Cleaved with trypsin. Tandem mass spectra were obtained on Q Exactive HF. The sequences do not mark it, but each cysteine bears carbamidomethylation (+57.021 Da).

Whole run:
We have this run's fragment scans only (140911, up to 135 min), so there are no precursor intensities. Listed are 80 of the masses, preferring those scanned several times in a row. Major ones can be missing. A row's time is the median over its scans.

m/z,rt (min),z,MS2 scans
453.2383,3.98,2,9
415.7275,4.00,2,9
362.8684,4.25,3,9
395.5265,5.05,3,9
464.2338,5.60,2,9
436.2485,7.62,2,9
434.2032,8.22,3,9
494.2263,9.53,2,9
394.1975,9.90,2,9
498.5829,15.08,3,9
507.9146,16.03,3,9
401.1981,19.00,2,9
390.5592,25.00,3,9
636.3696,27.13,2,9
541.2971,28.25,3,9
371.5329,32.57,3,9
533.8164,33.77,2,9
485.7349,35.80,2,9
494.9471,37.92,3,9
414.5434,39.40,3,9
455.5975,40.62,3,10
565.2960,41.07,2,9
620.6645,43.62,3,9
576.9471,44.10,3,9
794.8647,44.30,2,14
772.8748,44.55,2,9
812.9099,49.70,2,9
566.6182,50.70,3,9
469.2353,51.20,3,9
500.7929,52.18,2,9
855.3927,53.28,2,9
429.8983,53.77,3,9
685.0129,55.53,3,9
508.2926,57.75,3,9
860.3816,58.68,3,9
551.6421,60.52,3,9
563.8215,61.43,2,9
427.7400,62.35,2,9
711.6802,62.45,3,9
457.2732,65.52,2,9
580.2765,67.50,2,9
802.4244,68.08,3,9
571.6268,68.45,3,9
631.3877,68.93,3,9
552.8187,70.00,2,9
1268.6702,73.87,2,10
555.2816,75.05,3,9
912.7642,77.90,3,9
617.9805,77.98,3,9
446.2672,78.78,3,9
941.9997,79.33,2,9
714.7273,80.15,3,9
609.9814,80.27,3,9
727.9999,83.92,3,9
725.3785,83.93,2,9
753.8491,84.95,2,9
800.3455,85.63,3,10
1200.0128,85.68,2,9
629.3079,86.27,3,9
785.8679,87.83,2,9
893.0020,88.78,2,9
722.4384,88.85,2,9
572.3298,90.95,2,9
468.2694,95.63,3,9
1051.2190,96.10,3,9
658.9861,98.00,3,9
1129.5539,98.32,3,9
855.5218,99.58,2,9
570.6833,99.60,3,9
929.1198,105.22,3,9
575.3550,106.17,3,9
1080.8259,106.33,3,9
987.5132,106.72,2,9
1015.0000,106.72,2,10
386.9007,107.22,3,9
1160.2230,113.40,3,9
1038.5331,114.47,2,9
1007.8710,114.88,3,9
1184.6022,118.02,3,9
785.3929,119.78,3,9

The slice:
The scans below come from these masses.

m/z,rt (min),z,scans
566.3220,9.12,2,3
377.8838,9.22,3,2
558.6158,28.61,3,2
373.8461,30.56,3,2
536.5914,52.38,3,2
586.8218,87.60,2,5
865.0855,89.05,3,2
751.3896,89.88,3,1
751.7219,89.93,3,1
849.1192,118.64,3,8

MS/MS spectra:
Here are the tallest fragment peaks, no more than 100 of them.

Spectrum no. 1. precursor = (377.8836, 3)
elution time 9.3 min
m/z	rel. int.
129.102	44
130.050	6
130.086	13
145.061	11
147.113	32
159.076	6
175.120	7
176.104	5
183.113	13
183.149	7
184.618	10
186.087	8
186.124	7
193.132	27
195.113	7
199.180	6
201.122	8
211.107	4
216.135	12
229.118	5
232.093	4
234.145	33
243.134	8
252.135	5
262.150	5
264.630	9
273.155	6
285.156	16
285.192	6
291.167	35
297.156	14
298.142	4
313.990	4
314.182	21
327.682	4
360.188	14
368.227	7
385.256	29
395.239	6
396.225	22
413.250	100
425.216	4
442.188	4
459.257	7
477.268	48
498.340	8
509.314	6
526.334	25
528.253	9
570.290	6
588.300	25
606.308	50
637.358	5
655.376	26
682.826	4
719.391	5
Peptide candidates:
  KGQVLEVSGSK 99%
Labelled peaks: 413.250 b4; 606.308 y6; 477.268 y5; 129.102 y1-18; 291.167 y3; 234.145 y2; 147.113 y1; 385.256 a4; 655.376 b6; 526.334 b5; 588.300 y6-18; 396.225 b4-17; 314.182 b3; 285.156 int(GQV); 360.188 y4-18; 297.156 b3-17; 130.086 y1-17; 216.135 y2-18; 145.061 int(SG); 498.340 a5; 186.087 int(GQ); 201.122 int(EV-28); 243.134 int(LE); 459.257 y5-18; 186.124 b2; 273.155 y3-18; 509.314 b5-17; 395.239 b4-18; 637.358 b6-18; 229.118 int(EV); 719.391 y7; 211.107 int(EV-18); 232.093 int(SGS)

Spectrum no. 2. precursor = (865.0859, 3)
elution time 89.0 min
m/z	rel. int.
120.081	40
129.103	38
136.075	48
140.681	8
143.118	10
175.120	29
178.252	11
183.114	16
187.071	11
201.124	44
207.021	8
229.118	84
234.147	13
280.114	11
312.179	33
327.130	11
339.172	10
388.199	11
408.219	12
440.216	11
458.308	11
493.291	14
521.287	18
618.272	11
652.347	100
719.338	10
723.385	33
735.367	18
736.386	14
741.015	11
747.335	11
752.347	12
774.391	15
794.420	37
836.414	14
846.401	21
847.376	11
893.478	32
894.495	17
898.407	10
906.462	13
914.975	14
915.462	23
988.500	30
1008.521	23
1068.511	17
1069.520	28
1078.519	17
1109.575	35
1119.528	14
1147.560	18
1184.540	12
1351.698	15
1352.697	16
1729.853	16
Peptide candidates:
  LDAGTCFVNTYNKTDVAAPFGGFK 99%
Labelled peaks: 652.347 y6; 229.118 b2; 136.075 imm. Y; 201.124 a2; 120.081 imm. F; 129.103 y1-18; 794.420 y8; 1109.575 y11; 723.385 y7; 893.478 y9; 988.500 y18^2; 1008.521 y10; 1147.560 y21^2; 1068.511 y19^2; 1352.697 y13+i; 1729.853 y16; 1351.698 y13; 914.975 y17^2; 906.462 y17-17^2; 408.219 y4; 187.071 int(DA); 440.216 b5-18; 339.172 b4-18

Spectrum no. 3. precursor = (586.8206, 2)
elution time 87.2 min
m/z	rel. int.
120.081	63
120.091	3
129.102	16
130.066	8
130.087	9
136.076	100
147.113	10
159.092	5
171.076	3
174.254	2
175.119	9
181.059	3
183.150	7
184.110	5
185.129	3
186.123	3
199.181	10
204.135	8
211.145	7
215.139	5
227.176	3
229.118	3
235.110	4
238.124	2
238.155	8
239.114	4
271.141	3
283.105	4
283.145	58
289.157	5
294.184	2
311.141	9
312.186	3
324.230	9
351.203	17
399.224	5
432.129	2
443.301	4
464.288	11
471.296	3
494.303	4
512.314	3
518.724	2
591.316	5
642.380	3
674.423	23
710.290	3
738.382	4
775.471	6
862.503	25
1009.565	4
Peptide candidates:
  YFSTPILFGK 99%
Labelled peaks: 136.076 imm. Y; 120.081 imm. F; 283.145 a2; 862.503 y8; 674.423 y6; 351.203 y3; 129.102 y1-18; 464.288 y4; 147.113 y1; 199.181 int(IL-28); 311.141 b2; 324.230 int(PIL); 130.087 y1-17; 204.135 y2; 211.145 int(PI); 183.150 int(PI-28); 775.471 y7; 399.224 int(STPI); 235.110 int(FS); 1009.565 y9; 186.123 y2-18; 471.296 int(PILF); 227.176 int(IL)

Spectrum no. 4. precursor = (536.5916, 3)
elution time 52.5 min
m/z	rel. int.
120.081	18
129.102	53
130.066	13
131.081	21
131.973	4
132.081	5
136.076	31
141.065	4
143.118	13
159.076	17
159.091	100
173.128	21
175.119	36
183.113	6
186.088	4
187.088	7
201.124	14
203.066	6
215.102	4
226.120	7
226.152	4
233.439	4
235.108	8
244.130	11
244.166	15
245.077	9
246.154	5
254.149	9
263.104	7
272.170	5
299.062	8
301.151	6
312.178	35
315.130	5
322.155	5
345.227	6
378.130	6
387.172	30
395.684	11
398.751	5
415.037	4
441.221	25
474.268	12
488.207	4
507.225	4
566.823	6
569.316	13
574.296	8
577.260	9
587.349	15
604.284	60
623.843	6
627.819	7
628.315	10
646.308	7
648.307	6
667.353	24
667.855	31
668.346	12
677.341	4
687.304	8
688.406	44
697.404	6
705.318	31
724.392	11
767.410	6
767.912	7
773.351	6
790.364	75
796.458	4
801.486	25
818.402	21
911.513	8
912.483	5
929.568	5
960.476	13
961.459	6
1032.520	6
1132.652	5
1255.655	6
Peptide candidates:
  KDFDAAGIWYEHR 99%
Labelled peaks: 159.091 imm. W; 790.364 y5; 604.284 y4; 175.119 y1; 312.178 y2; 136.076 imm. Y; 705.318 b7; 387.172 y5-17^2; 441.221 y3; 818.402 b8; 120.081 imm. F; 960.476 y7; 395.684 y5^2; 244.130 b2; 577.260 b5; 235.108 int(DF-28); 687.304 b7-18; 263.104 int(DF); 226.120 b2-18; 378.130 int(DFD); 648.307 b6; 315.130 int(DAAG); 488.207 b4-18

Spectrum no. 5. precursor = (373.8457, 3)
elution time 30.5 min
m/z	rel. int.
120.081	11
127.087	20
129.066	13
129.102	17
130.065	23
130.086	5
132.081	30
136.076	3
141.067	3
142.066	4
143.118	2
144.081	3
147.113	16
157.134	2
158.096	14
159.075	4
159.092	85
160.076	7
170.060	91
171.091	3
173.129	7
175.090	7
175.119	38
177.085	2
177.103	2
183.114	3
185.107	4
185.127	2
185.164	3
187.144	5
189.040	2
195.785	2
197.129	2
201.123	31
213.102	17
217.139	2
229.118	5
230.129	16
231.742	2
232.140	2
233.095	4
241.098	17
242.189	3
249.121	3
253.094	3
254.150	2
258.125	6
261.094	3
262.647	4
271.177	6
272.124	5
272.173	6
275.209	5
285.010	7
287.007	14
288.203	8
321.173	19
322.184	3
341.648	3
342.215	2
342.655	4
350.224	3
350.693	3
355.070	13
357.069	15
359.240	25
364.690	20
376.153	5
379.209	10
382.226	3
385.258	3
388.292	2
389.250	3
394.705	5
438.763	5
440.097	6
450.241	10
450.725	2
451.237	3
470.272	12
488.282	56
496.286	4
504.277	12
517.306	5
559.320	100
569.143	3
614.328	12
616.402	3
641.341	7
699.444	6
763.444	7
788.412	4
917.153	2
Peptide candidates:
  AMEFHDTLR 90%
Labelled peaks: 175.119 y1; 321.173 y5^2; 158.096 y1-17; 504.277 y4; 120.081 imm. F; 288.203 y2; 175.090 a2; 641.341 y5; 271.177 y2-17; 394.705 y6^2; 788.412 y6; 389.250 y3

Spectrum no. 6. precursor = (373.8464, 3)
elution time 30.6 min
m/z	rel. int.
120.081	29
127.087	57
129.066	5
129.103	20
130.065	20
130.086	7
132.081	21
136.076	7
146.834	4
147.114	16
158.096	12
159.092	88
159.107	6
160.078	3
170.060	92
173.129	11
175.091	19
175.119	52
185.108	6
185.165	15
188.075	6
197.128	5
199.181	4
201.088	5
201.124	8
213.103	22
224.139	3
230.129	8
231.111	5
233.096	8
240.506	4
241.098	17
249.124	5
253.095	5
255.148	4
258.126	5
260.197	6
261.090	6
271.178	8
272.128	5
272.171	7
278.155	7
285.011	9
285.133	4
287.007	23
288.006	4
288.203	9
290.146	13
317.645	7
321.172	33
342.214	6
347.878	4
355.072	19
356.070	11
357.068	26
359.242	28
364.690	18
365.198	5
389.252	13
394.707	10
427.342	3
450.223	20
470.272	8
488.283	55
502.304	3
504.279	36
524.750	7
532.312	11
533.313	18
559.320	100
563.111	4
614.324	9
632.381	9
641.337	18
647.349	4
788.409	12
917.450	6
Same precursor as scan 5 and at about the same time. Shared peaks include scan 5's y1, y2, y3, y4, y5, y5^2, y6 and y6^2.
Peptide candidates:
  AMEFHDTLR 99%
Labelled peaks: 175.119 y1; 504.279 y4; 321.172 y5^2; 120.081 imm. F; 450.223 y7-18^2; 175.091 a2; 641.337 y5; 389.252 y3; 788.409 y6; 394.707 y6^2; 288.203 y2; 271.178 y2-17; 524.750 y8^2; 917.450 y7

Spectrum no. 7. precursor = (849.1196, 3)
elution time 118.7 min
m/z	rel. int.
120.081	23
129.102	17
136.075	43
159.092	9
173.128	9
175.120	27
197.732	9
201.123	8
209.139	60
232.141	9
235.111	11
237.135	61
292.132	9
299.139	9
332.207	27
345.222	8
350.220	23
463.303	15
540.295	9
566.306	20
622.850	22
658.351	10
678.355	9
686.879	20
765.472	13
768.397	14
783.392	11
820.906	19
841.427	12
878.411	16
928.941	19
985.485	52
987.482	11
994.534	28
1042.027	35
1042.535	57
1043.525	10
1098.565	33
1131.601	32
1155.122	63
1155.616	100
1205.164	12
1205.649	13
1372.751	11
Peptide candidates:
  HVLIILTDMSSYAEALREVSAAR 90%
Labelled peaks: 1155.616 y11-17; 1155.122 y21^2; 237.135 b2; 209.139 a2; 1042.535 y19^2+i; 985.485 y18^2; 136.075 imm. Y; 1042.027 y19^2; 1098.565 y20^2; 332.207 b3-18; 175.120 y1; 350.220 b3; 928.941 y17^2; 820.906 y15^2; 878.411 y16^2; 463.303 b4; 678.355 b12-18^2

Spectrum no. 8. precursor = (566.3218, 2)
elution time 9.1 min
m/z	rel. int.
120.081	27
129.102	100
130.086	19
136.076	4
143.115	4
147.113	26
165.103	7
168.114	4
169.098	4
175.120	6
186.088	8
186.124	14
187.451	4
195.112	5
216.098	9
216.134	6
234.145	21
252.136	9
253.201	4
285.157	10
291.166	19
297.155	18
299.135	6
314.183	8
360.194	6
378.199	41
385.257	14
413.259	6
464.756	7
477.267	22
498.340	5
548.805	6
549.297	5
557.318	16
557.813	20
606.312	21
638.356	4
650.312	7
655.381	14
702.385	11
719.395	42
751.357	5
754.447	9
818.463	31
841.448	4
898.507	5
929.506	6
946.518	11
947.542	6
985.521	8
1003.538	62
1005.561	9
Same neutral mass as scan 1, in a different charge state and at about the same time. The peaks in common include that scan's b3, b6, y1, y2, y3, y5, y6 and y7.
Peptide candidates:
  KGQVLEVSGSK 99%
Labelled peaks: 129.102 y1-18; 1003.538 y10; 719.395 y7; 378.199 y4; 818.463 y8; 147.113 y1; 477.267 y5; 606.312 y6; 234.145 y2; 557.813 precursor-17^2; 291.166 y3; 130.086 y1-17; 297.155 b3-17; 557.318 precursor-18^2; 186.124 b2; 655.381 b6; 946.518 y9; 285.157 int(GQV); 754.447 b7; 314.183 b3; 186.088 int(GQ); 464.756 y9-18^2; 216.134 y2-18; 898.507 b9; 169.098 b2-17; 168.114 b2-18; 638.356 b6-17

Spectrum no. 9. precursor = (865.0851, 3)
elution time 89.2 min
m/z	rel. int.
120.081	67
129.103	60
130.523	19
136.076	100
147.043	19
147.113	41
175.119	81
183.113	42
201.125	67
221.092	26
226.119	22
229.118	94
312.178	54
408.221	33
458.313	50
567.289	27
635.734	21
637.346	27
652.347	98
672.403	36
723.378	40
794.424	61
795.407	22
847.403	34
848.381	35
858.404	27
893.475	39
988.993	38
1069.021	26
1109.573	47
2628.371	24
The same precursor as scan 2 and at about the same time. Shared peaks include scan 2's b2, y4, y6, y7, y8, y9 and y11.
Peptide candidates:
  LDAGTCFVNTYNKTDVAAPFGGFK 90%
Labelled peaks: 136.076 imm. Y; 652.347 y6; 229.118 b2; 120.081 imm. F; 201.125 a2; 794.424 y8; 129.103 y1-18; 1109.573 y11; 147.113 y1; 723.378 y7; 893.475 y9; 408.221 y4

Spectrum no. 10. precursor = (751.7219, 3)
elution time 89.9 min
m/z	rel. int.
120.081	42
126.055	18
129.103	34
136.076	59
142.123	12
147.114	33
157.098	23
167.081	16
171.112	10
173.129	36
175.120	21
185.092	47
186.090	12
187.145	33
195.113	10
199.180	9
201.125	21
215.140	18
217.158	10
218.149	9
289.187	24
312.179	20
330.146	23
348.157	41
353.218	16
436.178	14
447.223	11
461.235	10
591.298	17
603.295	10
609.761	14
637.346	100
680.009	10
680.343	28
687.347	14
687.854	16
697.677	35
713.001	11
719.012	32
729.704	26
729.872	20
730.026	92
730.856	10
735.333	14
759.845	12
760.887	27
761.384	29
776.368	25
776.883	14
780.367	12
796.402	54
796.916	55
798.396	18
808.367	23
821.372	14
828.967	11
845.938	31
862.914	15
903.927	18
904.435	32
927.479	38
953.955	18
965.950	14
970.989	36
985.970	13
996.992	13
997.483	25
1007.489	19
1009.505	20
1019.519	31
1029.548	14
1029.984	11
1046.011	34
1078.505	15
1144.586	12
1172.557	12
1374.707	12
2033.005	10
Peptide candidates:
  ITPSYVAFTQDGERLIGDAAK picked at isotope +1 99%
Labelled peaks: 136.076 imm. Y; 796.402 y15^2; 120.081 imm. F; 348.157 int(PSY); 927.479 y17^2; 970.989 y18^2; 129.103 y1-18; 187.145 a2; 147.114 y1; 1019.519 y19^2; 845.938 y16^2; 761.384 y14^2+i; 680.343 y19^3+i; 760.887 y14^2; 289.187 y3; 330.146 int(PSY-18); 201.125 y2-17; 1009.505 b19-17^2; 215.140 b2; 687.854 y13^2+i; 1029.548 y10; 687.347 y13^2; 1144.586 y11; 447.223 int(PSYV); 680.009 y19^3; 461.235 y5; 218.149 y2

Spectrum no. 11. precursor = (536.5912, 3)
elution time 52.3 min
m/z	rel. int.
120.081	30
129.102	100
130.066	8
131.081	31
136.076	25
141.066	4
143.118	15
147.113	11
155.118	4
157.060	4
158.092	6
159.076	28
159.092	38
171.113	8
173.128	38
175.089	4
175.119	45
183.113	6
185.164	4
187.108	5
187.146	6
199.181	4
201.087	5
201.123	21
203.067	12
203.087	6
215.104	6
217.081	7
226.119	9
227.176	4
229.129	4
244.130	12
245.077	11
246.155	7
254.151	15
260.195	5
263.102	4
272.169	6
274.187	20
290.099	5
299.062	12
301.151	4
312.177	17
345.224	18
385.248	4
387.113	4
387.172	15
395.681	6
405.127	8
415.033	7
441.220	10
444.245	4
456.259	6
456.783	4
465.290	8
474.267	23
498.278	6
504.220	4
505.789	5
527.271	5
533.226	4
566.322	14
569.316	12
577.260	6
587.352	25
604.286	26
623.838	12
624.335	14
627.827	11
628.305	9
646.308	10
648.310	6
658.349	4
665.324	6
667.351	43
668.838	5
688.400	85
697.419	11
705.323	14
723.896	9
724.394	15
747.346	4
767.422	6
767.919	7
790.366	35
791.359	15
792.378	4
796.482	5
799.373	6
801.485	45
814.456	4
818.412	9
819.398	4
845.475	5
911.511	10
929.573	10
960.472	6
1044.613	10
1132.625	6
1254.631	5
The same precursor as scan 4 and at about the same time. The peaks in common include that scan's b8, y1, y2, y3, y4, y5, y5^2 and y7.
Peptide candidates:
  KDFDAAGIWYEHR 99%
Labelled peaks: 175.119 y1; 159.092 imm. W; 790.366 y5; 120.081 imm. F; 604.286 y4; 136.076 imm. Y; 312.177 y2; 387.172 y5-17^2; 705.323 b7; 244.130 b2; 441.220 y3; 226.119 b2-18; 818.412 b8; 960.472 y7; 577.260 b5; 158.092 y1-17; 395.681 y5^2; 648.310 b6

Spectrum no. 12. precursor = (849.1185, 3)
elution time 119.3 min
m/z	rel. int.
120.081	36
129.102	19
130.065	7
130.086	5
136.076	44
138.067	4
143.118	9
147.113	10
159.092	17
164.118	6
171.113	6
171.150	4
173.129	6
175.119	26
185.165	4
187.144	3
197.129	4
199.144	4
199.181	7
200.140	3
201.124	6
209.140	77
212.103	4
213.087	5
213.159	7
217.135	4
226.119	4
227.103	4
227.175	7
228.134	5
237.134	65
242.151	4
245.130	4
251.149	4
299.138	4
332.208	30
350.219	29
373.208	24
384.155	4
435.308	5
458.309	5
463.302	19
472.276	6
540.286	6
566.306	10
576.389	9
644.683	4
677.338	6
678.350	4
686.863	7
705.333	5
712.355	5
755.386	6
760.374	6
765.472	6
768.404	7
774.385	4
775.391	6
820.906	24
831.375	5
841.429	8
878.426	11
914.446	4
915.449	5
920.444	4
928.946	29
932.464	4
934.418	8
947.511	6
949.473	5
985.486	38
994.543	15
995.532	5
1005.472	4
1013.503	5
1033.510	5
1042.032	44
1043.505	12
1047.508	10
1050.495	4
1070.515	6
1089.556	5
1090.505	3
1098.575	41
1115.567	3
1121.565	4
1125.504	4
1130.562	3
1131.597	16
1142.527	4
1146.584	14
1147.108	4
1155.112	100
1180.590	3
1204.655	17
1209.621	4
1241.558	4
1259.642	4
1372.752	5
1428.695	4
The same precursor as scan 7. Recurring here: that scan's y1, y15^2, y16^2, y17^2, y18^2, y19^2, y20^2 and y21^2.
Peptide candidates:
  HVLIILTDMSSYAEALREVSAAR 90%
Labelled peaks: 1155.112 y21^2; 209.140 a2; 237.134 b2; 1042.032 y19^2; 136.076 imm. Y; 1098.575 y20^2; 985.486 y18^2; 332.208 b3-18; 928.946 y17^2; 350.219 b3; 175.119 y1; 820.906 y15^2; 463.302 b4; 1204.655 y22^2; 878.426 y16^2; 576.389 b5; 227.175 int(LI); 213.159 int(VL); 199.181 int(LI-28); 755.386 y14^2; 1089.556 y20-18^2; 435.308 a4; 1033.510 y19-17^2; 185.165 int(VL-28); 678.350 b12-18^2

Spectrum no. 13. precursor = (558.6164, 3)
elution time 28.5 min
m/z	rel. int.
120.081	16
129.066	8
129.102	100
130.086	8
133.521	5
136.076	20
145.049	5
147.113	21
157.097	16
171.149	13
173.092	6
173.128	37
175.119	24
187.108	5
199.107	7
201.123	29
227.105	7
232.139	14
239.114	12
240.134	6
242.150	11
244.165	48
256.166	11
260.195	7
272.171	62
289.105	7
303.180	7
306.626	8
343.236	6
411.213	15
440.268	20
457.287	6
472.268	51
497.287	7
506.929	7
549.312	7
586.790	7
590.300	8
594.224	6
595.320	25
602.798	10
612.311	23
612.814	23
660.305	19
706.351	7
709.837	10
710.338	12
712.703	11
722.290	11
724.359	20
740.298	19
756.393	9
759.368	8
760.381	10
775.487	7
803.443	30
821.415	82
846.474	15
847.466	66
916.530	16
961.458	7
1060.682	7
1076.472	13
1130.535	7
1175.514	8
Peptide candidates:
  GVVVDKDFSHSQMPK 99%
Labelled peaks: 129.102 a2; 244.165 y2; 147.113 y1; 660.305 y11^2; 120.081 imm. F; 157.097 b2; 1076.472 y9; 710.338 y6-17; 256.166 b3; 602.798 y10^2; 709.837 y12^2; 130.086 y1-17; 759.368 y13^2; 590.300 y5; 961.458 y8

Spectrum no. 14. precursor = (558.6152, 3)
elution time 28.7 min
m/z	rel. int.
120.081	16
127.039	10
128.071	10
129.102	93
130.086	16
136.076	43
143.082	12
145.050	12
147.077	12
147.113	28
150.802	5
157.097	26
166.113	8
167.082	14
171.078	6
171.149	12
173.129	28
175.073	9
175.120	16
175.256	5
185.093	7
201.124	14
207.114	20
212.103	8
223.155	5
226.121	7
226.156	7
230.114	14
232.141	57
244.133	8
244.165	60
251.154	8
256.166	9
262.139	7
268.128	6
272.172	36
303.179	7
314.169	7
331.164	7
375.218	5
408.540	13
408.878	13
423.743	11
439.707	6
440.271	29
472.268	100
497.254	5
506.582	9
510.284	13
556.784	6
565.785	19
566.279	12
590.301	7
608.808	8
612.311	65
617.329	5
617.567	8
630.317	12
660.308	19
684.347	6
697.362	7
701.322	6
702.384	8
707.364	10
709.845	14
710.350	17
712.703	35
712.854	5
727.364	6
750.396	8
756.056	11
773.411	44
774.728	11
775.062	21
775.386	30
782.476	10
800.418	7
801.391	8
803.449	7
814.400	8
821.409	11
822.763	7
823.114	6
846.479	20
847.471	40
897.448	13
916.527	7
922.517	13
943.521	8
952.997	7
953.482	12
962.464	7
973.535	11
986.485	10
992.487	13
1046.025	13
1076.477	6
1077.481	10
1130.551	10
The same precursor as scan 13 and at about the same time. Recurring here: scan 13's b2, b3, y1, y2, y5, y9, y11^2 and y12^2.
Peptide candidates:
  GVVVDKDFSHSQMPK 99%
Labelled peaks: 129.102 a2; 244.165 y2; 147.113 y1; 157.097 b2; 660.308 y11^2; 710.350 y12^2+i; 130.086 y1-17; 120.081 imm. F; 709.845 y12^2; 256.166 b3; 814.400 y7; 226.156 y2-18; 590.301 y5; 1076.477 y9; 727.364 y6; 701.322 y12-17^2

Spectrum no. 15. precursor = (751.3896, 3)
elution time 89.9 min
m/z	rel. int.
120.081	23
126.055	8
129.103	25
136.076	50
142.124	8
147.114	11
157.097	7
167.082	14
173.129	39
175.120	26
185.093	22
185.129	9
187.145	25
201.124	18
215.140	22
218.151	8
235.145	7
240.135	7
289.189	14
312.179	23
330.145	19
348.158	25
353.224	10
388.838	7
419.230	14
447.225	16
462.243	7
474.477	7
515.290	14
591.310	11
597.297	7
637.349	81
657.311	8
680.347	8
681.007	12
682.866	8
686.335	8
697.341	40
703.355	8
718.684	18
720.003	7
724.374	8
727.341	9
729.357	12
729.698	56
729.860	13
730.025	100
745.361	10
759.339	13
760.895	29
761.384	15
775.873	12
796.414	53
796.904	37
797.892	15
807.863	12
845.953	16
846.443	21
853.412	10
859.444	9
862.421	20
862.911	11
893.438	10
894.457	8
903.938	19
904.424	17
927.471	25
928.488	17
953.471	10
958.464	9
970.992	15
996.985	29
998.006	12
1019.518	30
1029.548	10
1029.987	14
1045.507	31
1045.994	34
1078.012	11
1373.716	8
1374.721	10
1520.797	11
Peptide candidates:
  ITPSYVAFTQDGERLIGDAAK 99%
Labelled peaks: 796.414 y15^2; 136.076 imm. Y; 1019.518 y19^2; 760.895 y14^2; 927.471 y17^2; 348.158 int(PSY); 187.145 a2; 129.103 y1-18; 120.081 imm. F; 215.140 b2; 330.145 int(PSY-18); 201.124 y2-17; 845.953 y16^2; 447.225 int(PSYV); 970.992 y18^2; 515.290 y10^2; 419.230 int(VAFT); 289.189 y3; 1520.797 y14; 147.114 y1; 1374.721 y13+i; 1373.716 y13; 218.151 y2

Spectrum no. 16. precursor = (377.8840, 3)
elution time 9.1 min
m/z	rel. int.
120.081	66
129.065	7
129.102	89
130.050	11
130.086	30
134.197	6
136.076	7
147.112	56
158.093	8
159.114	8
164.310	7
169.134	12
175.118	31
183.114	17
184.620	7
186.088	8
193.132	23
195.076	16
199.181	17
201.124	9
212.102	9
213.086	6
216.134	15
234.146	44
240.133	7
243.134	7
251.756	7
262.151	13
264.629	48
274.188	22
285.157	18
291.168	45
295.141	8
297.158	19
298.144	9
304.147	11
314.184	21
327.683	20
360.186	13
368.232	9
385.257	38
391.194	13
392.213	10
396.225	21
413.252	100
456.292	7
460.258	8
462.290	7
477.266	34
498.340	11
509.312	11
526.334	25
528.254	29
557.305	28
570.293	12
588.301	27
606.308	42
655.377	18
The same neutral mass as scan 8, in a different charge state and at about the same time. Recurring here: scan 8's b3, b6, y1, y2, y3, y5 and y6.
Peptide candidates:
  KGQVLEVSGSK 99%
Labelled peaks: 413.252 b4; 129.102 y1-18; 147.112 y1; 291.168 y3; 234.146 y2; 606.308 y6; 385.257 a4; 477.266 y5; 130.086 y1-17; 588.301 y6-18; 526.334 b5; 396.225 b4-17; 314.184 b3; 297.158 b3-17; 655.377 b6; 285.157 int(GQV); 216.134 y2-18; 360.186 y4-18; 498.340 a5; 509.312 b5-17; 186.088 int(GQ); 295.141 y6-17^2; 158.093 int(GQ-28); 243.134 int(LE)

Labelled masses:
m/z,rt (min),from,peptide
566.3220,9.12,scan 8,KGQVLEVSGSK
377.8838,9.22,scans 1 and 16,KGQVLEVSGSK
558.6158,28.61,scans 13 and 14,GVVVDKDFSHSQMPK
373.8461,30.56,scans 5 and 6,AMEFHDTLR
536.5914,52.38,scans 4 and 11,KDFDAAGIWYEHR
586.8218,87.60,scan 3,YFSTPILFGK
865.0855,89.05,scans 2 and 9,LDAGTCFVNTYNKTDVAAPFGGFK
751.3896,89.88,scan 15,ITPSYVAFTQDGERLIGDAAK
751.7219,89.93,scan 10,ITPSYVAFTQDGERLIGDAAK picked at isotope +1
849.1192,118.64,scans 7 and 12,HVLIILTDMSSYAEALREVSAAR